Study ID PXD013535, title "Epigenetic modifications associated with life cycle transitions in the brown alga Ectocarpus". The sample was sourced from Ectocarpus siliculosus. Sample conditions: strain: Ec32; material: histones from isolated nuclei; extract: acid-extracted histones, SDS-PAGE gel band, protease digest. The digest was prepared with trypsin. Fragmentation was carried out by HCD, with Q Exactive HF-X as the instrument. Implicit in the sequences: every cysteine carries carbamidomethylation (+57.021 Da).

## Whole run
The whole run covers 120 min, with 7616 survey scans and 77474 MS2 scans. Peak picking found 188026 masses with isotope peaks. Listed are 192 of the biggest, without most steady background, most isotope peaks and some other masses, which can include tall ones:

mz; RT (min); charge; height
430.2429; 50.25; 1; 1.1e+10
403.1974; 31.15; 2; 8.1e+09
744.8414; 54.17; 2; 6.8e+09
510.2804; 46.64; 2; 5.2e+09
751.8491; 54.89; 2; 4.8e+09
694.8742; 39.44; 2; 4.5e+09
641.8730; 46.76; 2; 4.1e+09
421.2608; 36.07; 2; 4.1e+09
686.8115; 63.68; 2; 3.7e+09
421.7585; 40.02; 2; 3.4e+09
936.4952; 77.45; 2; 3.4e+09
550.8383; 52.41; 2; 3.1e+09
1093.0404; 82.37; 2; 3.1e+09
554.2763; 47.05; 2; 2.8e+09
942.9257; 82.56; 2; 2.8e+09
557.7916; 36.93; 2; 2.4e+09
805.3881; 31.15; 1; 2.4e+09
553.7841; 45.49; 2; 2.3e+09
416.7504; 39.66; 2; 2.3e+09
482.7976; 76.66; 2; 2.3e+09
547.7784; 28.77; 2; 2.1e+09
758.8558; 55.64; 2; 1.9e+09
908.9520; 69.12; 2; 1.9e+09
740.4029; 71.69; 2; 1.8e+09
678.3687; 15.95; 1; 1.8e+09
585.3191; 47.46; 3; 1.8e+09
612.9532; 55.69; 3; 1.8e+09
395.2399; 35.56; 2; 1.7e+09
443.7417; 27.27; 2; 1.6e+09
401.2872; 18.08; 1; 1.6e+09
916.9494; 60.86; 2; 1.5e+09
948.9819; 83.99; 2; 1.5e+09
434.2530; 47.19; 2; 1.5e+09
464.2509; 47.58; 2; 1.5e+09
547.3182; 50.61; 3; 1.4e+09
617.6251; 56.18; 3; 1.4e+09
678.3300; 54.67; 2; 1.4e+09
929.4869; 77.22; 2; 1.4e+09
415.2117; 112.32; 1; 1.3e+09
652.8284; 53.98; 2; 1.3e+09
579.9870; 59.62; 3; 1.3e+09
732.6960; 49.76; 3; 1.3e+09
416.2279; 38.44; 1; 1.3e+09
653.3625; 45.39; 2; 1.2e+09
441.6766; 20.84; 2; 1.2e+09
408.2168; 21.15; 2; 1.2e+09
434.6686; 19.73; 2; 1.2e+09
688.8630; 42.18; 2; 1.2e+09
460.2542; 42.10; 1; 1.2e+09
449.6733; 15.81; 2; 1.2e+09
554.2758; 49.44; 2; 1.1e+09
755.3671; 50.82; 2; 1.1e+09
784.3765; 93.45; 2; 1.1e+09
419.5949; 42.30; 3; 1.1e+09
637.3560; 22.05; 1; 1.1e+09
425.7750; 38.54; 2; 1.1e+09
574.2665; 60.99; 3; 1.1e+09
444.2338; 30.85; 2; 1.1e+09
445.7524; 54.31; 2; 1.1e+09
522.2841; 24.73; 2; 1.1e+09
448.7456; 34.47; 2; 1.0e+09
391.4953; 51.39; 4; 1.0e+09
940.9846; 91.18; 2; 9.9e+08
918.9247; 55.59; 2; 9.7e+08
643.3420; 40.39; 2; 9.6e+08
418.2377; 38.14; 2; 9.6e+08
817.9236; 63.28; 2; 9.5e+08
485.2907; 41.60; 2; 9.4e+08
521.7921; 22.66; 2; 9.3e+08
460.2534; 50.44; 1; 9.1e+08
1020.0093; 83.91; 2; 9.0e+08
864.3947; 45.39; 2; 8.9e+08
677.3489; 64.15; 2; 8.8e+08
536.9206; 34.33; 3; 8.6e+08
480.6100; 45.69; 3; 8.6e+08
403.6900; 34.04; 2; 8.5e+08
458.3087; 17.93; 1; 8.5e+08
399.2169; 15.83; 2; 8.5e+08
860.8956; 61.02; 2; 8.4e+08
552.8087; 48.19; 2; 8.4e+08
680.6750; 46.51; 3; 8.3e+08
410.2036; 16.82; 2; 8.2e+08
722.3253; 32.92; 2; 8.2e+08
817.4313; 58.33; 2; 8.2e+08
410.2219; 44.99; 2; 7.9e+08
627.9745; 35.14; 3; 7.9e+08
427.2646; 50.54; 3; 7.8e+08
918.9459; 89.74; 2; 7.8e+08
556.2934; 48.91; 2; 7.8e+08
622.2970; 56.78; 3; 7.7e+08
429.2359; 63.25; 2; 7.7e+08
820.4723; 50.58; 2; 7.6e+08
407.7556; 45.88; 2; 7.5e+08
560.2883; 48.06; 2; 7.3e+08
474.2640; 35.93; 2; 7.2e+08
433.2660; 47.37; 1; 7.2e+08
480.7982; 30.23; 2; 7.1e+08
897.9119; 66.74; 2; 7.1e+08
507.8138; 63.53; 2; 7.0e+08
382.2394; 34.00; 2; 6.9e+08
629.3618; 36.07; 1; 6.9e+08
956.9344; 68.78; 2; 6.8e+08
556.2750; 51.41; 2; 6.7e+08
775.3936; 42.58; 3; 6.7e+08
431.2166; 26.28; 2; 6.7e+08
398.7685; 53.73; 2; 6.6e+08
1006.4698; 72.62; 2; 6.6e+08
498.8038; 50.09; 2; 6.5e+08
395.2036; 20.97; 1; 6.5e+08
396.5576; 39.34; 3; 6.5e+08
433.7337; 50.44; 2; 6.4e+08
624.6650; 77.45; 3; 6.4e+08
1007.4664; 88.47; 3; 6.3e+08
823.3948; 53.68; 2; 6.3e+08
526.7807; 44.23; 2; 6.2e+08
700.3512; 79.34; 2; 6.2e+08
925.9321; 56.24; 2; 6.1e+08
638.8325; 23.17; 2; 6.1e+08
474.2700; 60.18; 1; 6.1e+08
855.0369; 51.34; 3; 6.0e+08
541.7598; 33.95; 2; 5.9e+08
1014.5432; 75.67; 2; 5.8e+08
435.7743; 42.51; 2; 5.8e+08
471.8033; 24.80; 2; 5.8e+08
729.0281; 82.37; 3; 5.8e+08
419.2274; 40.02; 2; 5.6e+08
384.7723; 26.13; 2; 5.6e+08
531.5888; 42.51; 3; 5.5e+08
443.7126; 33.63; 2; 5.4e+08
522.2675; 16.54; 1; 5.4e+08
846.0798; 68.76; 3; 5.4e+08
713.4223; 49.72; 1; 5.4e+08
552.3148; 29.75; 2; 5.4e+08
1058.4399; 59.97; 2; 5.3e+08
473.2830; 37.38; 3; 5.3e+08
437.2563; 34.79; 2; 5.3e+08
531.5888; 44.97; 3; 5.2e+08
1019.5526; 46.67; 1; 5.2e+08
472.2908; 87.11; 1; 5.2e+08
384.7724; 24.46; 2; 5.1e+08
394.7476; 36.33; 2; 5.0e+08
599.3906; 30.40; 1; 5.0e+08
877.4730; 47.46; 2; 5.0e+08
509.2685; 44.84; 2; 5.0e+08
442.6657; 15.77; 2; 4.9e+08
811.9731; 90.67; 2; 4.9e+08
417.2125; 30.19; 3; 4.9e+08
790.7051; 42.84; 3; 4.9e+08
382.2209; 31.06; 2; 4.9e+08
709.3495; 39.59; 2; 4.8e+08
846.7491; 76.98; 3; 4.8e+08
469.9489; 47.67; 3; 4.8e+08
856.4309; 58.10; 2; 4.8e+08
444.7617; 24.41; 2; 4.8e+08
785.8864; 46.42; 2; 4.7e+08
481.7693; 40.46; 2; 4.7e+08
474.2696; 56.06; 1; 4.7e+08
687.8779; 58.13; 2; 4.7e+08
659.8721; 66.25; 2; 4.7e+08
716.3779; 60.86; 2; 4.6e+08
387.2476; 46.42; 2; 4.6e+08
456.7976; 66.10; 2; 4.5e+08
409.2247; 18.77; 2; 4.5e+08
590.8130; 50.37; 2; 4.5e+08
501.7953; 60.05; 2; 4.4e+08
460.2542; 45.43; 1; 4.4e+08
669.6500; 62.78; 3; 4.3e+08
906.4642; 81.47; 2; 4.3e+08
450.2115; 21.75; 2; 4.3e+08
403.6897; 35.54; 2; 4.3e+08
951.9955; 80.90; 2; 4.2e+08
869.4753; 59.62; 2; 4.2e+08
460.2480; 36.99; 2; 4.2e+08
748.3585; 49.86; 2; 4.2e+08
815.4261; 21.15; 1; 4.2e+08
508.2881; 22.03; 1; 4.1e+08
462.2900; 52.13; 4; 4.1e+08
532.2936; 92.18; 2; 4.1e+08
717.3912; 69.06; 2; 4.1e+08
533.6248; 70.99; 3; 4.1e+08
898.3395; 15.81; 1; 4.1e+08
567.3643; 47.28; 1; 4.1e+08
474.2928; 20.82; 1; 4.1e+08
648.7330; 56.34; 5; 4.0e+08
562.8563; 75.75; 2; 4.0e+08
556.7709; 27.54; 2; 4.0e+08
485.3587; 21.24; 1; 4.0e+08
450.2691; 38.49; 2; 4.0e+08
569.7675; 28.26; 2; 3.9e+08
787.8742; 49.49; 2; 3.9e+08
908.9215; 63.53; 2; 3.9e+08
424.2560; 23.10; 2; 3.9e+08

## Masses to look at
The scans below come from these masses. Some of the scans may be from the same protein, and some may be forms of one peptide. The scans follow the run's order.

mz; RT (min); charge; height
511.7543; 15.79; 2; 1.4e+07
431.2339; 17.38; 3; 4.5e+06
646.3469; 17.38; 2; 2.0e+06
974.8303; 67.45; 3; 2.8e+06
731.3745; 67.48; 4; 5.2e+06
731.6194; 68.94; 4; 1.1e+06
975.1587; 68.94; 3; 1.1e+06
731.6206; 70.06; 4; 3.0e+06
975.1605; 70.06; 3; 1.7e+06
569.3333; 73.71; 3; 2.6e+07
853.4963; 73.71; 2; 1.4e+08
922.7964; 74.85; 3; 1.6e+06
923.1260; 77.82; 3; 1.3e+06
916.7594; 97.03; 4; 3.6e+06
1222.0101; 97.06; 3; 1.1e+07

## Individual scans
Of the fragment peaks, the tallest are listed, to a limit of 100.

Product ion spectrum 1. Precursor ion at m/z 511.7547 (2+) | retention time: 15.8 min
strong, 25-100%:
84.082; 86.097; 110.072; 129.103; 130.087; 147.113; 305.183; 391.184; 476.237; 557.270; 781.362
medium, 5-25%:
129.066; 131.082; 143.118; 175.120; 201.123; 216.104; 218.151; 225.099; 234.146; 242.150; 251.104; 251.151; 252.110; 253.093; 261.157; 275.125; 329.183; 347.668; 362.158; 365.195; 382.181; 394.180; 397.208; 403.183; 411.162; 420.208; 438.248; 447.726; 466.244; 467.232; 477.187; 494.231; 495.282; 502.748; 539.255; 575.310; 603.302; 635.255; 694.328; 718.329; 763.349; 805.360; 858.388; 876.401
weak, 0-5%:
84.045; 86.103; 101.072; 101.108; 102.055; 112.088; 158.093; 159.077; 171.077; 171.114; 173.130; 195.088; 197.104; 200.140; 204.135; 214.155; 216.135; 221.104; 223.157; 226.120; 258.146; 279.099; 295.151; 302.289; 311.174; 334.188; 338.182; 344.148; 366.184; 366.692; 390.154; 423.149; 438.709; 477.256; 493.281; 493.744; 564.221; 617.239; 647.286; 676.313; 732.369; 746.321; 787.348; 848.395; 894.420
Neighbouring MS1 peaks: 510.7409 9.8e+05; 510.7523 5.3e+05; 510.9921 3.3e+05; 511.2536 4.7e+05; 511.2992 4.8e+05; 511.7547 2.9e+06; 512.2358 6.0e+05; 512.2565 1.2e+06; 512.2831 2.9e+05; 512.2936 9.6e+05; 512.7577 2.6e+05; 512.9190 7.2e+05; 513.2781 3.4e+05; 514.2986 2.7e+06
Ion assignments:
86.097  Imm-L/I
147.113  y1
129.103  y1-18
391.184  y7^2+
781.362  y7
476.237  y9^2+
557.270  y5
110.072  Imm-H
130.087  y1-17
84.082  Imm-K-17
305.183  y3
694.328  y6
347.668  y6^2+
420.208  y4
447.726  y8^2+
502.748  precursor-18^2+
218.151  y2
225.099  int(SH)
718.329  b7
242.150  b3
403.183  b8^2+
129.066  b2
466.244  b5
477.187  int(SHHD)
438.248  a5
253.093  int(HD)
143.118  int(GI-28)
394.180  b8-18^2+
201.123  y2-17
876.401  b9
329.183  b4
467.232  y9-18^2+
805.360  b8
858.388  b9-18
763.349  y7-18
603.302  b6
575.310  a6
539.255  y5-18
382.181  y7-18^2+
411.162  int(HDSA)
362.158  int(SHH)
275.125  int(HH)
131.082  int(SA-28)
338.182  int(ISH)
101.072  a2
787.348  b8-18
101.108  Imm-K
200.140  y2-18
171.114  int(GI)
390.154  int(HHD)
311.174  b4-18
159.077  int(SA)
197.104  int(SH-28)
258.146  int(GIS)
214.155  a3
676.313  y6-18
344.148  int(SHH-18)
Peptide: AGISHHDSAK 0.99

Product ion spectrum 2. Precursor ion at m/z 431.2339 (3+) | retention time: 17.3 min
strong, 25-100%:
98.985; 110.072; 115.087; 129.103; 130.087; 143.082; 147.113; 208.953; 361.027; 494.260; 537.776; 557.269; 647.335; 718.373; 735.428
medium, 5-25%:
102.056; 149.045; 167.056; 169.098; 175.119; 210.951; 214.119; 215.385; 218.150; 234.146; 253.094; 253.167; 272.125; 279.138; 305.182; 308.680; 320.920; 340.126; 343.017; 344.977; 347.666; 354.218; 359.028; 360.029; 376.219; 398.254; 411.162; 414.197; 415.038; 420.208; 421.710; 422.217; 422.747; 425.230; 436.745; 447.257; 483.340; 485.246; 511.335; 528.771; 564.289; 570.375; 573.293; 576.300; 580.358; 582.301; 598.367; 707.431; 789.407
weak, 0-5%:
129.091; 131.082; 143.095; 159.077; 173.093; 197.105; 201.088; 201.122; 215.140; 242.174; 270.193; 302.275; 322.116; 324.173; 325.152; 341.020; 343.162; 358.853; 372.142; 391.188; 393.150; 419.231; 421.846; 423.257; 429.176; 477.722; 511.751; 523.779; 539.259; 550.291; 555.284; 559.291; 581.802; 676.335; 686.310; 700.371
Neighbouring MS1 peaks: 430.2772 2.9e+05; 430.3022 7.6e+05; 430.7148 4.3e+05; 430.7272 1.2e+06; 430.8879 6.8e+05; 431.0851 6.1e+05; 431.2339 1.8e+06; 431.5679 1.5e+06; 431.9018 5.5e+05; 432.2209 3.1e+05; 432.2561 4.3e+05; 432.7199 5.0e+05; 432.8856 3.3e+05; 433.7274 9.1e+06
Relative to scan 1, the neutral mass is about 269.19 Da heavier. Shared peaks include that scan's y1, y2, y3, y4, y5, y6^2+ and y7^2+. Moved by the same mass, divided by the ion's charge: that scan's b2 to 398.254 (b4 here), b3 to 511.335 (b5 here), b4 to 598.367 (b6 here), b5 to 735.428 (b7 here), b8^2+ to 537.776 (b10^2+ here).
Ion assignments:
110.072  Imm-H
129.103  y1-18
147.113  y1
130.087  y1-17
494.260  b9^2+
557.269  y5
735.428  b7
537.776  b10^2+
279.138  y5^2+
528.771  b10-18^2+
598.367  b6
305.182  y3
420.208  y4
511.335  b5
573.293  b11^2+
218.150  y2
707.431  a7
436.745  b8^2+
564.289  b11-18^2+
425.230  precursor-18^3+
580.358  b6-18
411.162  int(HDSA)
253.167  b2-17
483.340  a5
347.666  y6^2+
570.375  a6
398.254  b4
340.126  int(HDS)
391.188  y7^2+
270.193  b2
511.751  y10^2+
539.259  y5-18
322.116  int(HDS-18)
201.122  y2-17
Peptide: LRAGISHHDSAK 0.99

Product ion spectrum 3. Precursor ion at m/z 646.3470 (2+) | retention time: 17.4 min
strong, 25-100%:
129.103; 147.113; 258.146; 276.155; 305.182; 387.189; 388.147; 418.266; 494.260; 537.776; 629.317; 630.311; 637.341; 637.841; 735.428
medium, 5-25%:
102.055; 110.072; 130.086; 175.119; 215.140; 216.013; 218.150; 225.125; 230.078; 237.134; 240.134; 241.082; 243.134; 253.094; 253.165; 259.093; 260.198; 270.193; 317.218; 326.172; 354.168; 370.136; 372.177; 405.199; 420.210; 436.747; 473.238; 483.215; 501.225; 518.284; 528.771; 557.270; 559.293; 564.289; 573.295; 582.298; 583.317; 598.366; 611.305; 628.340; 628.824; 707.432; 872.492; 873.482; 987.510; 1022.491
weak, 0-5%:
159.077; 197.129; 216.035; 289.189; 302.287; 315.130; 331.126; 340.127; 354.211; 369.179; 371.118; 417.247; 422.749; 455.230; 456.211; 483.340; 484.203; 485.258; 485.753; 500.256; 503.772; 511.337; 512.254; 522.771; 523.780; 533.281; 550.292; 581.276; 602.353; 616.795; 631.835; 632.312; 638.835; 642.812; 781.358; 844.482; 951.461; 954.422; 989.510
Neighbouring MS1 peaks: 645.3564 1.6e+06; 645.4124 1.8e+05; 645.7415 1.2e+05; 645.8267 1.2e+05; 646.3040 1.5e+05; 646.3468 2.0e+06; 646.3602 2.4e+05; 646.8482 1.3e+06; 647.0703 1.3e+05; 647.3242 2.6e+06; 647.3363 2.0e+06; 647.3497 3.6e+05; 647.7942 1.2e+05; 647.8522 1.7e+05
The same neutral mass as scan 2, in a different charge state and at about the same time. Recurring here: scan 2's b9^2+, b10^2+, b11^2+, y1, y2, y3, y4 and y5.
Ion assignments:
637.841  precursor-17^2+
494.260  b9^2+
637.341  precursor-18^2+
537.776  b10^2+
147.113  y1
129.103  y1-18
305.182  y3
735.428  b7
258.146  int(GIS)
573.295  b11^2+
420.210  y4
564.289  b11-18^2+
528.771  b10-18^2+
110.072  Imm-H
987.510  b9
557.270  y5
872.492  b8
253.165  b2-17
218.150  y2
130.086  y1-17
707.432  a7
598.366  b6
240.134  int(GIS-18)
270.193  b2
436.747  b8^2+
781.358  y7
511.337  b5
485.753  b9-17^2+
485.258  b9-18^2+
340.127  int(HDS)
483.340  a5
951.461  y9
Peptide: LRAGISHHDSAK 0.99

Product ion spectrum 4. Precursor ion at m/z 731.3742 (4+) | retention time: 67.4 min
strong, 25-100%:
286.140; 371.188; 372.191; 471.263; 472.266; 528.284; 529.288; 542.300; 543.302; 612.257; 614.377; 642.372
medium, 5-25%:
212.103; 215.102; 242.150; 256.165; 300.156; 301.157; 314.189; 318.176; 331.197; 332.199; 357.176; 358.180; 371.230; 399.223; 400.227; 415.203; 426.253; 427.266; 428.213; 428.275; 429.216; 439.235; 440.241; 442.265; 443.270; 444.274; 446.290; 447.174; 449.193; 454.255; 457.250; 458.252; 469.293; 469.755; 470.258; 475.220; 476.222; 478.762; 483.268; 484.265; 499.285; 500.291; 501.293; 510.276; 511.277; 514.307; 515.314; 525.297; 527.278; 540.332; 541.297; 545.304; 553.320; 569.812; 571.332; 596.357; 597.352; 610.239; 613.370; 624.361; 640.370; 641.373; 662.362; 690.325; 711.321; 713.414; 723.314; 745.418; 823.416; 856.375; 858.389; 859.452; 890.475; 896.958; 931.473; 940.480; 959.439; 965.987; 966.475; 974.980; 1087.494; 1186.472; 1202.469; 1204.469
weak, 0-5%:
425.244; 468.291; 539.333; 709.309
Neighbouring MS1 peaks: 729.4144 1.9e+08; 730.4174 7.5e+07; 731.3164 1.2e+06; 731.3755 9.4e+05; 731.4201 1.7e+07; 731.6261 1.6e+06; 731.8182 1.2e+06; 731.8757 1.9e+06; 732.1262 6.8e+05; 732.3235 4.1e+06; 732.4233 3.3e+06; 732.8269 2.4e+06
Ion assignments:
528.284  y5-17
890.475  b8
478.762  y9^2+
823.416  b15^2+
545.304  y5
974.980  b18-18^2+
931.473  b17-18^2+
745.418  y7
896.958  b16^2+
469.755  y9-18^2+
662.362  b6
318.176  y3
859.452  y8
940.480  b17^2+
Peptide: RFTSLGIDVYIGHGEFSSPNTVQVNGK 0.90

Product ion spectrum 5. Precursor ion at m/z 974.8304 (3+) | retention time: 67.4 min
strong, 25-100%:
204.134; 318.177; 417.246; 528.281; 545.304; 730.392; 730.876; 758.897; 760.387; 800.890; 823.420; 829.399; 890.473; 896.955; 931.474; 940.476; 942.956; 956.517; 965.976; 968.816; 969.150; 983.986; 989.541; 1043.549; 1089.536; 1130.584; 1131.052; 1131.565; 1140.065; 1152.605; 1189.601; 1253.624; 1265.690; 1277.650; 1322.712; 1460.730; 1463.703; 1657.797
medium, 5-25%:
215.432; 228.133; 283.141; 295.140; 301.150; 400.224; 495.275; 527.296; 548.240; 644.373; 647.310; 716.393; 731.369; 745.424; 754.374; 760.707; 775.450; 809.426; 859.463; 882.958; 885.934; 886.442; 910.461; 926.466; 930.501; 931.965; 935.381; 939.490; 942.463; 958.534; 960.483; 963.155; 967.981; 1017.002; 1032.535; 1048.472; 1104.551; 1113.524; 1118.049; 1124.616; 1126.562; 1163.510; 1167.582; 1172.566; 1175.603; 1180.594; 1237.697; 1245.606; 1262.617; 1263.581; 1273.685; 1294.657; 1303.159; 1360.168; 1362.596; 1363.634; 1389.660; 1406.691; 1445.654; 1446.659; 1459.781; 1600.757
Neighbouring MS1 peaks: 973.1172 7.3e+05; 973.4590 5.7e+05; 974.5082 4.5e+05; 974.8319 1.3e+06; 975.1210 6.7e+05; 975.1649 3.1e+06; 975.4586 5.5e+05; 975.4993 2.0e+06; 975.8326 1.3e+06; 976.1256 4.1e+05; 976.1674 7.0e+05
Same neutral mass as scan 4, at another charge and at about the same time. The peaks in common include scan 4's b8, b15^2+, b16^2+, b17^2+, y3, y5, y7 and y8.
Ion assignments:
969.150  precursor-17^3+
890.473  b8
318.177  y3
1322.712  b12
823.420  b15^2+
956.517  y9
1463.703  y14
1265.690  b11
1152.605  b10
545.304  y5
989.541  b9
417.246  y4
983.986  b18^2+
1253.624  b23^2+
1130.584  y11
896.955  b16^2+
204.134  y2
1277.650  y12
758.897  b14^2+
1043.549  y10
730.392  b13^2+
1189.601  b22^2+
931.474  b17-18^2+
800.890  y15^2+
1140.065  b21^2+
940.476  b17^2+
528.281  y5-17
1657.797  y16
829.399  y16^2+
1089.536  b20^2+
1180.594  b22-18^2+
931.965  b17-17^2+
301.150  y3-17
1303.159  b24^2+
644.373  y6
1406.691  y13
1237.697  a11
775.450  b7
1017.002  y19^2+
859.463  y8
1459.781  b13
886.442  y17^2+ isotope
939.490  y9-17
745.424  y7
1389.660  y13-17
495.275  b9^2+
885.934  y17^2+
228.133  int(VQ)
1360.168  b25^2+
1124.616  a10
Peptide: RFTSLGIDVYIGHGEFSSPNTVQVNGK 0.99

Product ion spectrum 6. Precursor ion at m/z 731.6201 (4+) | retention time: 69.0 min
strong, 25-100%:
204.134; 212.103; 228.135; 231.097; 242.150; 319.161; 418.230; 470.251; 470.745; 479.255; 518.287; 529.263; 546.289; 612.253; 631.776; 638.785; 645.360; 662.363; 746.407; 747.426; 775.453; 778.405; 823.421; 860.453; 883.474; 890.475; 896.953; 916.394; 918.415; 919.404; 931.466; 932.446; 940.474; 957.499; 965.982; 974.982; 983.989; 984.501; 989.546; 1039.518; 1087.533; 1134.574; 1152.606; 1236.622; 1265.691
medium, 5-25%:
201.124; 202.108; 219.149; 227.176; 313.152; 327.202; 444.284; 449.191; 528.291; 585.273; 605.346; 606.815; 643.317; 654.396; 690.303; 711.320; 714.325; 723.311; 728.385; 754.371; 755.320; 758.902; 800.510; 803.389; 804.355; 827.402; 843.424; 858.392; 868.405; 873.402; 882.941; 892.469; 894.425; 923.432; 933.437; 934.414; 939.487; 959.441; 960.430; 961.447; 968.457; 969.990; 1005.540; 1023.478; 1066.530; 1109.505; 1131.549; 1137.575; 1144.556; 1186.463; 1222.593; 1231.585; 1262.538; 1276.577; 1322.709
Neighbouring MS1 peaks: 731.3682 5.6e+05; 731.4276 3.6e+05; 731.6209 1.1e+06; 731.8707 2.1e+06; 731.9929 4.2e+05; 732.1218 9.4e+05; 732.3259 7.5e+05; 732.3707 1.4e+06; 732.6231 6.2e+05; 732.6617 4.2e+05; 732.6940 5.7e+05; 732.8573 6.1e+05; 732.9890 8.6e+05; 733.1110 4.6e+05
Compared with scan 5, this peptide measures about 0.98 Da heavier. Shared peaks include scan 5's b11, b12, b14^2+, b15^2+, b16^2+, b17^2+, b18^2+ and y2. Shifted by that mass: that scan's y3 to 319.161, y4 to 418.230, y5 to 546.289, y6 to 645.360, y7 to 746.407.
Ion assignments:
890.475  b8
823.421  b15^2+
479.255  y9^2+
662.363  b6
931.466  b17-18^2+
957.499  y9
974.982  b18-18^2+
546.289  y5
746.407  y7
204.134  y2
896.953  b16^2+
645.360  y6
860.453  y8
940.474  b17^2+
212.103  int(PN)
989.546  b9
470.745  y9-17^2+
529.263  y5-17
418.230  y4
319.161  y3
983.989  b18^2+
470.251  y9-18^2+
1152.606  b10
1265.691  b11
775.453  b7
228.135  int(VQ)
1322.709  b12
758.902  b14^2+
939.487  y9-18
843.424  y8-17
327.202  int(VQV)
605.346  b5
201.124  int(SL)
313.152  int(PNT)
728.385  y7-18
Peptide: RFTSLGIDVYIGHGEFSSPNTVQVN[Deamidated]GK 0.99

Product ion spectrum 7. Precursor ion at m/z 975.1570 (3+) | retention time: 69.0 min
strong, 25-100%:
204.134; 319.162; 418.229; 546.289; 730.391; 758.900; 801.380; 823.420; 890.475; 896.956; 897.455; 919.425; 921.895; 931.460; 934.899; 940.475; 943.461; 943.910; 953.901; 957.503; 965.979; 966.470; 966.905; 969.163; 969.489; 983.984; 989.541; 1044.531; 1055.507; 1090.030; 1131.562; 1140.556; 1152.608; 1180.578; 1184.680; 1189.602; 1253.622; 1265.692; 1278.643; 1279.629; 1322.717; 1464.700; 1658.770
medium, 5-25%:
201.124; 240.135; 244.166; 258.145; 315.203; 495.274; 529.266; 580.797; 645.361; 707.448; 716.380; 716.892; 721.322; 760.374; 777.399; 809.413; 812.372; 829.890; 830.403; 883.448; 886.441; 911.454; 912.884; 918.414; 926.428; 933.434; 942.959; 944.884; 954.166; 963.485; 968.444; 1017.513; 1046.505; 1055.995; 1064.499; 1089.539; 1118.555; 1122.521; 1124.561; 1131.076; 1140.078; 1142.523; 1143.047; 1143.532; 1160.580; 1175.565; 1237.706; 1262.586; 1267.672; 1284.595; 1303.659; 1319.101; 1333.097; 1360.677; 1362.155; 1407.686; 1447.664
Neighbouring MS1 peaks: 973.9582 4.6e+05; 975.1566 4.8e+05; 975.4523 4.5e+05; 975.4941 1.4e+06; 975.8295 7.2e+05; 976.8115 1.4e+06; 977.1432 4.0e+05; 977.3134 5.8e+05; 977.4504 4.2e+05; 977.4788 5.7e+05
The same neutral mass as scan 6, in a different charge state and at about the same time. Recurring here: scan 6's b17^2+, b18^2+, y2, y3, y4, y5, y6 and y9.
Ion assignments:
969.489  precursor-17^3+
890.475  b8
957.503  y9
1322.717  b12
1464.700  y14
1131.562  y11
823.420  b15^2+
204.134  y2
1152.608  b10
319.162  y3
1265.692  b11
546.289  y5
989.541  b9
897.455  b16^2+ isotope
983.984  b18^2+
1189.602  b22^2+
896.956  b16^2+
1278.643  y12
418.229  y4
801.380  y15^2+
969.163  precursor-18^3+
1253.622  b23^2+
1044.531  y10
730.391  b13^2+
1658.770  y16
940.475  b17^2+
758.900  b14^2+
931.460  b17-18^2+
1180.578  b22-18^2+
829.890  y16^2+
529.266  y5-17
1140.078  b21^2+
1089.539  b20^2+
1360.677  b25^2+
1407.686  y13
886.441  y17^2+
645.361  y6
201.124  int(SL)
1017.513  y19^2+
495.274  b9^2+
240.135  int(SLG-18)
258.145  int(SLG)
1447.664  y14-17
Peptide: RFTSLGIDVYIGHGEFSSPNTVQVN[Deamidated]GK 0.98

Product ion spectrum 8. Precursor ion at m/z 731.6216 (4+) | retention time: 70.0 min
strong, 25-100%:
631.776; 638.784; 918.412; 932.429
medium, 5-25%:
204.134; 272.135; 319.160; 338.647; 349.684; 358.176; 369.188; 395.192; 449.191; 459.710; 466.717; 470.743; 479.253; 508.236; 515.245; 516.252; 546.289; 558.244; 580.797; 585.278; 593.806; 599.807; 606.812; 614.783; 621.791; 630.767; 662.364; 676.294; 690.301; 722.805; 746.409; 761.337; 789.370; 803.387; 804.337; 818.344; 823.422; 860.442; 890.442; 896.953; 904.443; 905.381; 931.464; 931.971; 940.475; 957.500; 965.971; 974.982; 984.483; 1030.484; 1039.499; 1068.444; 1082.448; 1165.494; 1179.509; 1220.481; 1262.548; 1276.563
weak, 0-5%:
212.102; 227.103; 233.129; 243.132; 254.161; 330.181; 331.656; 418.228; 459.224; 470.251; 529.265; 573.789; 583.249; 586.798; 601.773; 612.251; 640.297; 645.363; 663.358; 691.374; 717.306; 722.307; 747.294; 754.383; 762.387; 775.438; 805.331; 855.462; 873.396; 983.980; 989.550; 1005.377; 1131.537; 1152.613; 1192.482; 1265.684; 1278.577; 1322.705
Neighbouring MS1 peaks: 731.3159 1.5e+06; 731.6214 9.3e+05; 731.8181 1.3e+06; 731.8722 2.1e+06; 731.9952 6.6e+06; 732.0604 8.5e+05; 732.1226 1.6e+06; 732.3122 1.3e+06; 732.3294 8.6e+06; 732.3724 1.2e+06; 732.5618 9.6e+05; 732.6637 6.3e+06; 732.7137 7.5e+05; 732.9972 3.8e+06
The same precursor as scan 6. Shared peaks include that scan's y3, y4, y5, y6, y7, y8, y9 and y9^2+.
Ion assignments:
823.422  b15^2+
931.971  b17-17^2+
319.160  y3
479.253  y9^2+
974.982  b18-18^2+
662.364  b6
204.134  y2
896.953  b16^2+
931.464  b17-18^2+
984.483  b18^2+ isotope
957.500  y9
546.289  y5
470.743  y9-17^2+
746.409  y7
940.475  b17^2+
860.442  y8
645.363  y6
989.550  b9
529.265  y5-17
418.228  y4
983.980  b18^2+
470.251  y9-18^2+
1265.684  b11
1322.705  b12
1152.613  b10
1131.537  y21^2+
775.438  b7
Peptide: RFTSLGIDVYIGHGEFSSPNTVQVN[Deamidated]GK 0.90

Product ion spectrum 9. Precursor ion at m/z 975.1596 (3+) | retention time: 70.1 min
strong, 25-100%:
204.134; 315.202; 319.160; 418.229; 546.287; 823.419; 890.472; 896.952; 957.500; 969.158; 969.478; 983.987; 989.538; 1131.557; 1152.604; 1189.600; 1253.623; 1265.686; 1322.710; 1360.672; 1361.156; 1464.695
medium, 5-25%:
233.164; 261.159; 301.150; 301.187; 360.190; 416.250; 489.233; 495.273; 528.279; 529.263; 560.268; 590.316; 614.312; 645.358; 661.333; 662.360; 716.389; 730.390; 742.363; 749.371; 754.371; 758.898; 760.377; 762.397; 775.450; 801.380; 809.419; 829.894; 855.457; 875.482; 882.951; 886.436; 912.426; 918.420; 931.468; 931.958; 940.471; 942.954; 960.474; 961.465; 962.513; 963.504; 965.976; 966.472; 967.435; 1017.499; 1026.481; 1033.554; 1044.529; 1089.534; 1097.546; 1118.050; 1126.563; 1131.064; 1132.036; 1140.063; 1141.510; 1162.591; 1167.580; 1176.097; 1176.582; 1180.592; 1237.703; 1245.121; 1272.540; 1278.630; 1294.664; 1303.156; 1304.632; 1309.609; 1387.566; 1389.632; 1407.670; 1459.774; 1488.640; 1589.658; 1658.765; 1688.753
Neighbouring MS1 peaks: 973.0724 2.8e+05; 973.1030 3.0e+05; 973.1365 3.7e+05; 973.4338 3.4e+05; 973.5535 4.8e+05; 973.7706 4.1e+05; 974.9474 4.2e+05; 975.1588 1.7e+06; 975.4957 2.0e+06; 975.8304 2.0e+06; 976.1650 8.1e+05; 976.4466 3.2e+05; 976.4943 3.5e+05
The same neutral mass as scan 8, in a different charge state and at about the same time. The peaks in common include scan 8's b17^2+, b18^2+, y2, y3, y4, y5, y6 and y9.
Ion assignments:
319.160  y3
204.134  y2
969.478  precursor-17^3+
890.472  b8
957.500  y9
1322.710  b12
1131.557  y11
823.419  b15^2+
1265.686  b11
418.229  y4
1152.604  b10
546.287  y5
1464.695  y14
989.538  b9
1253.623  b23^2+
1360.672  b25^2+
969.158  precursor-18^3+
1189.600  b22^2+
983.987  b18^2+
896.952  b16^2+
529.263  y5-17
758.898  b14^2+
730.390  b13^2+
801.380  y15^2+
940.471  b17^2+
1278.630  y12
931.468  b17-18^2+
1180.592  b22-18^2+
1089.534  b20^2+
1303.156  b24^2+
1131.064  b21-18^2+
1044.529  y10
1140.063  b21^2+
829.894  y16^2+
931.958  b17-17^2+
1658.765  y16
645.358  y6
1407.670  y13
1459.774  b13
1017.499  y19^2+
662.360  b6
775.450  b7
495.273  b9^2+
886.436  y17^2+
301.150  y3-18
Peptide: RFTSLGIDVYIGHGEFSSPNTVQVN[Deamidated]GK 0.99

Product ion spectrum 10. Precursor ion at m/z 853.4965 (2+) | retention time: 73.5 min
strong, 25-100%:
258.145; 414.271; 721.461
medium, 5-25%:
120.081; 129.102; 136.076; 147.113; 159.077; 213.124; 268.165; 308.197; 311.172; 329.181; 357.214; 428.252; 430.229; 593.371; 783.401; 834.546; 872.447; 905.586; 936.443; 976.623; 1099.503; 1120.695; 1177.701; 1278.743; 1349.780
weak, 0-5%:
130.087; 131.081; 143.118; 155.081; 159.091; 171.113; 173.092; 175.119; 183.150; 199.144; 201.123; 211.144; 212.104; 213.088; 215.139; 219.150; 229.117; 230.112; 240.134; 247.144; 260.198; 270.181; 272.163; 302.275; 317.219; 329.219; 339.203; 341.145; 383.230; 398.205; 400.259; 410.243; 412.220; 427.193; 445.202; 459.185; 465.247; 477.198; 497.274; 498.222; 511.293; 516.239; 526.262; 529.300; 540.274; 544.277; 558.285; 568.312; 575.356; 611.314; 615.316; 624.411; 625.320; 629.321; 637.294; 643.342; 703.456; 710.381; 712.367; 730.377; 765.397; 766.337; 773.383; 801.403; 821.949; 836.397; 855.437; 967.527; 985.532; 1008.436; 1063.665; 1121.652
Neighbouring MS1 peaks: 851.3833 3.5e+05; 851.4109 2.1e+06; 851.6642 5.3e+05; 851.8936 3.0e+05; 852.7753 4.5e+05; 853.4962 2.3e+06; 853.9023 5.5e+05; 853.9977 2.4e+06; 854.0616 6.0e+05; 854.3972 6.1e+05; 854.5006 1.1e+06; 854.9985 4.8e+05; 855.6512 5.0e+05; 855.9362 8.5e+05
Ion assignments:
721.461  y7
414.271  y4
258.145  b3
357.214  b4
1177.701  y13
1278.743  y14
834.546  y8
329.181  int(VATG)
308.197  int(LPP)
159.077  b2
905.586  y9
428.252  b5
129.102  y1-18
1349.780  y15
976.623  y10
872.447  b11
783.401  b10-18
268.165  int(IPG)
147.113  y1
171.113  int(AV)
624.411  y6
529.300  b6
967.527  b12-18
511.293  b6-18
155.081  int(PG)
575.356  int(PPIPGL)
410.243  b5-18
400.259  a5
643.342  b8
329.219  a4
712.367  b9-18
199.144  int(VV)
568.312  b7-18
339.203  b4-18
212.104  int(ATG-18)
240.134  b3-18
801.403  b10
131.081  a2
230.112  int(ATG)
317.219  y3
130.087  y1-17
143.118  int(AV-28)
270.181  int(AVV)
173.092  int(AT)
260.198  y2
985.532  b12
183.150  int(LP-28)
730.377  b9
272.163  int(VAT)
211.144  int(LP)
Peptide: SAVVATGGSAALPPIPGLK 0.99

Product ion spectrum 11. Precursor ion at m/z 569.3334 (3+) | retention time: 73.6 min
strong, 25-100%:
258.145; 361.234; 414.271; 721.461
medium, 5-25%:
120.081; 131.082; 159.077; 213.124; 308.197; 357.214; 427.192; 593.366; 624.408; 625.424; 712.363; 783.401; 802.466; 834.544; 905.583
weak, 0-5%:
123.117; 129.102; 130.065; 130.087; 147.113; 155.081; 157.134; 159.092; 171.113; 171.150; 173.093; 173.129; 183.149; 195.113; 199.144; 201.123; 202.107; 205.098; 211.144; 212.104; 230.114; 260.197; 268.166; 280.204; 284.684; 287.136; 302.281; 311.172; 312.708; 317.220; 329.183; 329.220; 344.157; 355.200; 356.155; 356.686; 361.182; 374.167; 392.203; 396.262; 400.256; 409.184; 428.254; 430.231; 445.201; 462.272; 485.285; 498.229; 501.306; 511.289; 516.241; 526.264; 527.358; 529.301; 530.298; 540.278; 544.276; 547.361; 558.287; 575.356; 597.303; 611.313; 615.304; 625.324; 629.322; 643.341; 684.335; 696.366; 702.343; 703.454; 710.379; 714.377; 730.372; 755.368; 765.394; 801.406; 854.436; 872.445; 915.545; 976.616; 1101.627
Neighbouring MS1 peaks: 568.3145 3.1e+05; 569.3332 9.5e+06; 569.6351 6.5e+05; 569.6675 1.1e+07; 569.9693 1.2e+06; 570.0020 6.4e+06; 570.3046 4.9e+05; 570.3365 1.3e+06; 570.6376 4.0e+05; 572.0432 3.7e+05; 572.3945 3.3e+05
The same neutral mass as scan 10, in a different charge state and at about the same time. Recurring here: that scan's y2, y3, y4, y6, y7, y8, y9 and y10.
Ion assignments:
721.461  y7
414.271  y4
361.234  y7^2+
258.145  b3
624.408  y6
159.077  b2
131.082  a2
308.197  int(LPP)
783.401  b10-18
834.544  y8
357.214  b4
712.363  b9-18
905.583  y9
147.113  y1
575.356  int(PPIPGL)
268.166  int(IPG)
854.436  b11-18
129.102  y1-18
329.183  int(VATG)
730.372  b9
872.445  b11
643.341  b8
428.254  b5
501.306  a6
211.144  int(LP)
155.081  int(PG)
529.301  b6
171.113  int(AV)
396.262  y4-18
199.144  int(VV)
511.289  b6-18
130.087  y1-17
527.358  y5
183.149  int(LP-28)
312.708  y6^2+
462.272  int(PPIPG)
260.197  y2
195.113  int(PP)
171.150  int(VV-28)
212.104  int(ATG-18)
976.616  y10
400.256  a5
317.220  y3
801.406  b10
287.136  int(ATGG)
230.114  int(ATG)
173.093  int(AT)
329.220  a4
Peptide: SAVVATGGSAALPPIPGLK 0.99

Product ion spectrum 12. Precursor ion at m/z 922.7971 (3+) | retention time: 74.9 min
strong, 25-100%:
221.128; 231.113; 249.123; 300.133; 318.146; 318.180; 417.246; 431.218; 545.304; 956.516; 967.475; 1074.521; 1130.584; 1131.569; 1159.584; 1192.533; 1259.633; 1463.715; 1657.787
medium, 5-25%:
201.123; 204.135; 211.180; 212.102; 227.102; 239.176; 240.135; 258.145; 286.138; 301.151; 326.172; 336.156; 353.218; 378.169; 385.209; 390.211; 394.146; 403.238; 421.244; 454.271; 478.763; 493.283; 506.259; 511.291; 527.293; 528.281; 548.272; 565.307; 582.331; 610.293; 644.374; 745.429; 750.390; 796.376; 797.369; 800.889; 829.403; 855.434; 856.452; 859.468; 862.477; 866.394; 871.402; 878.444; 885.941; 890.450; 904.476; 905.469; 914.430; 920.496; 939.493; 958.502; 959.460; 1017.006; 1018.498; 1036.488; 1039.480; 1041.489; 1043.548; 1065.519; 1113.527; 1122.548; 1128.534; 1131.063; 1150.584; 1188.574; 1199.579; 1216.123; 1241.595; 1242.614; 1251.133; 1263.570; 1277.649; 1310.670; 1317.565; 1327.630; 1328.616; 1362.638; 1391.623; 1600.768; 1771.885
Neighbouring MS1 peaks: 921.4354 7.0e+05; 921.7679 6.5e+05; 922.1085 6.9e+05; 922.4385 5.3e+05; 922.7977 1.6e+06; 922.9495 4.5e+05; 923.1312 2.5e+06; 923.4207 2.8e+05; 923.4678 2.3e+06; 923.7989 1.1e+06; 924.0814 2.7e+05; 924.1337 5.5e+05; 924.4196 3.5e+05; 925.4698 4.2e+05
Relative to scan 4, the neutral mass is about 156.10 Da lighter. The peaks in common include that scan's y3, y5, y7, y8 and y9^2+. Shifted by that mass: scan 4's b6 to 506.259 (b5 here).
Ion assignments:
318.146  b3-18
221.128  a2
1159.584  y22^2+
956.516  y9
249.123  b2
231.113  b2-18
545.304  y5
1074.521  y20^2+
318.180  y3
1259.633  y24^2+
1131.569  y21^2+ isotope
417.246  y4
1463.715  y14
1657.787  y16
967.475  y18^2+
1130.584  y11
1043.548  y10
528.281  y5-17
1017.006  y19^2+
336.156  b3
829.403  y16^2+
1216.123  y23^2+
201.123  int(SL)
1277.649  y12
1131.063  y21^2+
644.374  y6
258.145  int(SLG)
478.763  y9^2+
204.135  y2
885.941  y17^2+
301.151  y3-17
385.209  int(GIDV)
800.889  y15^2+
286.138  int(GID)
745.429  y7
506.259  b5
1600.768  y15
212.102  int(PN)
859.468  y8
939.493  y9-17
1122.548  y21-17^2+
1065.519  y20-18^2+
240.135  int(SLG-18)
378.169  int(DVY)
Peptide: FTSLGIDVYIGHGEFSSPNTVQVNGK 0.99

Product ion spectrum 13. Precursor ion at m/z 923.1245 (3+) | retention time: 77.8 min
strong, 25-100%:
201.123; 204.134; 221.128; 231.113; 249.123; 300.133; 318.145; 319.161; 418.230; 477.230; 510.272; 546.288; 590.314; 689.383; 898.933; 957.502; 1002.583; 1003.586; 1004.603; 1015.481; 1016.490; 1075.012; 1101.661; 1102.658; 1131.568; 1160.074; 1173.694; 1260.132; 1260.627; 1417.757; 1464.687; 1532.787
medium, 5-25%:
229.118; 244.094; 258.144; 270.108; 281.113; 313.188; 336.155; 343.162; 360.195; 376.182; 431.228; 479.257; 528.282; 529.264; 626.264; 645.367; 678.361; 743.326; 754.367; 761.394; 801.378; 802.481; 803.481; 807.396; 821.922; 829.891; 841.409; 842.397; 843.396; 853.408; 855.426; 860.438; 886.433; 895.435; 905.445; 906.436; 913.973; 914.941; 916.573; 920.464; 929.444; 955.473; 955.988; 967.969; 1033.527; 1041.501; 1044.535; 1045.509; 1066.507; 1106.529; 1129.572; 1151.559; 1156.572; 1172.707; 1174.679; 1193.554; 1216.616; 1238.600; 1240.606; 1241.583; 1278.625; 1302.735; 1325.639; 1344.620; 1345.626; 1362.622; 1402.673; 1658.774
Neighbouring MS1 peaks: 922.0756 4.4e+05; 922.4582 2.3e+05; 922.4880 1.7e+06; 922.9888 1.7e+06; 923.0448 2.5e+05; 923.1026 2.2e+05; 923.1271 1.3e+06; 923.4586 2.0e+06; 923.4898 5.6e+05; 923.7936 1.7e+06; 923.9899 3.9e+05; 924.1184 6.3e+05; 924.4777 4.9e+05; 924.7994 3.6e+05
Against scan 12, this peptide measures about 0.98 Da heavier. The peaks in common include scan 12's b2, b3 and y2. Shifted by that mass: that scan's y3 to 319.161, y4 to 418.230, y5 to 546.288, y6 to 645.367, y8 to 860.438.
Ion assignments:
221.128  a2
319.161  y3
318.145  b3-18
249.123  b2
1160.074  y22^2+
204.134  y2
957.502  y9
231.113  b2-18
1260.627  y12-18
546.288  y5
1075.012  y20^2+
1131.568  y11
418.230  y4
1464.687  y14
1260.132  y24^2+
201.123  int(SL)
1658.774  y16
529.264  y5-17
967.969  y18^2+
1044.535  y10
258.144  int(SLG)
479.257  y9^2+
1216.616  y23^2+
229.118  int(ID)
336.155  b3
1278.625  y12
1066.507  y20-17^2+
1151.559  y22-17^2+
853.408  b16-18^2+
860.438  y8
829.891  y16^2+
886.433  y17^2+
343.162  int(QVN[Deamidated])
431.228  b4-18
801.378  y15^2+
645.367  y6
Peptide: FTSLGIDVYIGHGEFSSPNTVQVN[Deamidated]GK 0.99

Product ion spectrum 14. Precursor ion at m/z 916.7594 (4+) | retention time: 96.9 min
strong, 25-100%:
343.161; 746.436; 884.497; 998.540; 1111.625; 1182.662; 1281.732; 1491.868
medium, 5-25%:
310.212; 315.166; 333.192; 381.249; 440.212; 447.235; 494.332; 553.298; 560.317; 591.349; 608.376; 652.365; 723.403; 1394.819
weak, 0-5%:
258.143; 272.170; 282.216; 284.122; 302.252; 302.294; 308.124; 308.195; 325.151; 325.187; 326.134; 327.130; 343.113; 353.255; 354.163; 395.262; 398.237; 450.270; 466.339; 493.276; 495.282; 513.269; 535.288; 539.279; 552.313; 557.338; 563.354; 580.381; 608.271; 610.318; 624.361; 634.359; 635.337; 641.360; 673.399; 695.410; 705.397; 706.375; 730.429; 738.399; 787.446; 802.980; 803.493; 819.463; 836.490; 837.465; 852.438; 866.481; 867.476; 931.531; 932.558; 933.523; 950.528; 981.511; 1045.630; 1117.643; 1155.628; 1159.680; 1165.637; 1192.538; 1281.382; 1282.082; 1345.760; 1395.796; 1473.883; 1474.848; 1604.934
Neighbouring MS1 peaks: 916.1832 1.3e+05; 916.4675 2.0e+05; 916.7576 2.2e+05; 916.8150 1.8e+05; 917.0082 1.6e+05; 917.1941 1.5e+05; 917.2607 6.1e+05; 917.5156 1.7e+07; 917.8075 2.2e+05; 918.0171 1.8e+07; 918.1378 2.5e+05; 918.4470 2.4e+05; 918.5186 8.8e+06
Ion assignments:
931.531  y8
272.170  y2
557.338  y5
258.143  b3
Peptide: SAVVATGGSAALPPIPGLKEAPYLTNASVFNLTALPR 0.60; alternatively anything else 0.40
Looks chimeric with: NDIPIVALNPGGILNWK/2 at m/z 917.52, with y2 333.192, b3 343.161, b4 440.212, y3 447.235, b5 553.298, y4 560.317, b6 652.365, y5 673.399, b7 723.403, y7 787.446, y8 884.497, b9 950.528, y9 998.540, y10 1111.625, y11 1182.662, y12 1281.732, y14 1491.868

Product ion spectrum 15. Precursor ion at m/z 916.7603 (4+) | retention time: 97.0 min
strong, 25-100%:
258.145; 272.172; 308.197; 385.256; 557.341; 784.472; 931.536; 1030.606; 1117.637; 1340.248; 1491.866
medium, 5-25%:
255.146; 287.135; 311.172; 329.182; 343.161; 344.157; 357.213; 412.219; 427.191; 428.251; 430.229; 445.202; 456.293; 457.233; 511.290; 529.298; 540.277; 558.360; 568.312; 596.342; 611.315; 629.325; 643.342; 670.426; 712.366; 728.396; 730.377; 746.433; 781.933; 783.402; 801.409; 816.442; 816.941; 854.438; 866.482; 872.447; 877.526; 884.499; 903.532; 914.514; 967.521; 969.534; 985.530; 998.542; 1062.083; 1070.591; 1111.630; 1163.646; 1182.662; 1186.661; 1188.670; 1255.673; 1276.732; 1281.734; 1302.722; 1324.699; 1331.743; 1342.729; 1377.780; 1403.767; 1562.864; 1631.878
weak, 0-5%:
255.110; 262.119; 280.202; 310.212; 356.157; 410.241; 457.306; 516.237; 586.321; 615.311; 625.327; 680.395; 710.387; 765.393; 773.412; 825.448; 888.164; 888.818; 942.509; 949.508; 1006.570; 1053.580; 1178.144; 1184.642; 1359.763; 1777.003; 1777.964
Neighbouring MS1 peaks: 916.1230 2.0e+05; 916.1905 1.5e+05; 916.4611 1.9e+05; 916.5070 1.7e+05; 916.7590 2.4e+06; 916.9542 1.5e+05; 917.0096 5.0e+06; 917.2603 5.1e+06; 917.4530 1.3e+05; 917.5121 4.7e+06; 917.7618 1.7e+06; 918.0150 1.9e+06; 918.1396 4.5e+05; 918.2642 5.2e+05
Against scan 10, this peptide measures about 1958.03 Da heavier. Shared peaks include that scan's b4, b5, b6, b8, b9, b10, b11 and b12.
Ion assignments:
931.536  y8
1117.637  y10
272.172  y2
258.145  b3
557.341  y5
784.472  y7
1340.248  y25^2+
308.197  int(LPP)
1030.606  y9
385.256  y3
985.530  b12
872.447  b11
456.293  y4
967.521  b12-18
357.213  b4
670.426  y6
1188.670  y11
1302.722  y12
428.251  b5
1186.661  y22^2+
1331.743  y25-17^2+
783.402  b10-18
329.182  int(KEA)
854.438  b11-18
1403.767  y13
529.298  b6
596.342  int(PGLKEA)
568.312  b7-18
712.366  b9-18
643.342  b8
511.290  b6-18
730.377  b9
801.409  b10
914.514  y8-17
287.135  int(TNA)
1631.878  b34-17^2+
311.172  int(KEA-18)
255.146  y2-17
773.412  a10
625.327  b8-18
1178.144  y22-17^2+
262.119  int(FN)
586.321  b7
410.241  b5-18
Peptide: SAVVATGGSAALPPIPGLKEAPYLTNASVFNLTALPR 0.99
Looks chimeric with: NDIPIVALNPGGILNWK/2 at m/z 917.52, with b3 343.161, y8 884.499, y9 998.542, y10 1111.630, y11 1182.662, y12 1281.734, y14 1491.866

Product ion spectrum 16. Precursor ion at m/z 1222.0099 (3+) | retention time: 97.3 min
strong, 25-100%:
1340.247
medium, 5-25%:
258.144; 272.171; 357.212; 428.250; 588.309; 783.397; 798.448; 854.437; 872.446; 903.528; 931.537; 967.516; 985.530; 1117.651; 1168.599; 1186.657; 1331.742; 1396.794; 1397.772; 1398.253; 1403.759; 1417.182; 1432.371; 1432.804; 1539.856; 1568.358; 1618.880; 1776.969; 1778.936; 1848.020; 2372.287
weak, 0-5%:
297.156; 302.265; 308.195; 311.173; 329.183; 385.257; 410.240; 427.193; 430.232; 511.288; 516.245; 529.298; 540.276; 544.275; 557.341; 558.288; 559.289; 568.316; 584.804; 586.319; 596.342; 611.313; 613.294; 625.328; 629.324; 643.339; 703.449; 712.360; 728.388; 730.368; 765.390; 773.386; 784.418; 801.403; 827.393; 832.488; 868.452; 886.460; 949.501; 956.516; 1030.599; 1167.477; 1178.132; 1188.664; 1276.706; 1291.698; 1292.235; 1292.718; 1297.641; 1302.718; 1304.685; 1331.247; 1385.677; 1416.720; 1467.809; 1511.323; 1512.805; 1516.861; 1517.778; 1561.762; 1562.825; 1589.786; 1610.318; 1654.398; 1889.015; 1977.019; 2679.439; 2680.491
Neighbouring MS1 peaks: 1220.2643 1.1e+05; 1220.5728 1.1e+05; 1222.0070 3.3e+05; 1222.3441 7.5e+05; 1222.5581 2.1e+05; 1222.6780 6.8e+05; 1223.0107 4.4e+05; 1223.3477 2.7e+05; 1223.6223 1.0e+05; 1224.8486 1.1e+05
Same neutral mass as scan 15, at another charge and at about the same time. Shared peaks include scan 15's y8, y9, y10, y11, y12, y13, y22^2+ and y25^2+.
Ion assignments:
1340.247  y25^2+
1186.657  y22^2+
1776.969  y16
258.144  b3
872.446  b11
985.530  b12
1396.794  y26^2+
967.516  b12-18
1618.880  y32^2+
783.397  b10-18
1568.358  y31^2+
854.437  b11-18
931.537  y8
272.171  y2
1403.759  y13
1117.651  y10
1848.020  y17
1539.856  y30^2+
2372.287  y22
357.212  b4
1331.742  y25-17^2+
428.250  b5
1654.398  y33^2+
1467.809  y28^2+
1302.718  y12
801.403  b10
308.195  int(LPP)
1292.718  b15
596.342  int(PGLKEA)
1188.664  y11
329.183  int(KEA)
730.368  b9
1516.861  y14
1977.019  y18
529.298  b6
625.328  b8-18
712.360  b9-18
1291.698  y24^2+
410.240  b5-18
643.339  b8
385.257  y3
511.288  b6-18
568.316  b7-18
586.319  b7
557.341  y5
311.173  int(KEA-18)
1511.323  y29^2+
1331.247  y25-18^2+
2679.439  y25
1178.132  y22-17^2+
1030.599  y9
Peptide: SAVVATGGSAALPPIPGLKEAPYLTNASVFNLTALPR 0.99

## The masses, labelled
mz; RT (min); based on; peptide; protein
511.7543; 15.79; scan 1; AGISHHDSAK; Mercuric reductase A (D7G9I3)
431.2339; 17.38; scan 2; LRAGISHHDSAK; Mercuric reductase A (D7G9I3)
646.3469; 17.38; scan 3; LRAGISHHDSAK; Mercuric reductase A (D7G9I3)
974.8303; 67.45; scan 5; RFTSLGIDVYIGHGEFSSPNTVQVNGK; Mercuric reductase A (D7G9I3)
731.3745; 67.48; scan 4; RFTSLGIDVYIGHGEFSSPNTVQVNGK; Mercuric reductase A (D7G9I3)
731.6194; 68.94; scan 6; RFTSLGIDVYIGHGEFSSPNTVQVN[Deamidated]GK; Mercuric reductase A (D7G9I3)
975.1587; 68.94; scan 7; RFTSLGIDVYIGHGEFSSPNTVQVN[Deamidated]GK; Mercuric reductase A (D7G9I3)
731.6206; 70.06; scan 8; RFTSLGIDVYIGHGEFSSPNTVQVN[Deamidated]GK; Mercuric reductase A (D7G9I3)
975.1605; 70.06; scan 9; RFTSLGIDVYIGHGEFSSPNTVQVN[Deamidated]GK; Mercuric reductase A (D7G9I3)
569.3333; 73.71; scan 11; SAVVATGGSAALPPIPGLK; Mercuric reductase A (D7G9I3)
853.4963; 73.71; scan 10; SAVVATGGSAALPPIPGLK; Mercuric reductase A (D7G9I3)
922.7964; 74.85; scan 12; FTSLGIDVYIGHGEFSSPNTVQVNGK; Mercuric reductase A (D7G9I3)
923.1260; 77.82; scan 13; FTSLGIDVYIGHGEFSSPNTVQVN[Deamidated]GK; Mercuric reductase A (D7G9I3)
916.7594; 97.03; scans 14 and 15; SAVVATGGSAALPPIPGLKEAPYLTNASVFNLTALPR; Mercuric reductase A (D7G9I3)
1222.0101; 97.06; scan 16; SAVVATGGSAALPPIPGLKEAPYLTNASVFNLTALPR; Mercuric reductase A (D7G9I3)

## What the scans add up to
- Scans 1, 2, 3, 4, 5, 6, 7, 8, 9, 10, 11, 12, 13, 15 and 16: 6 peptides of Mercuric reductase A (Esi_0098_0083, D7G9I3). These scans cover residues 7-45 and 51-87 of its 399 residues. Scan 14 may belong here too.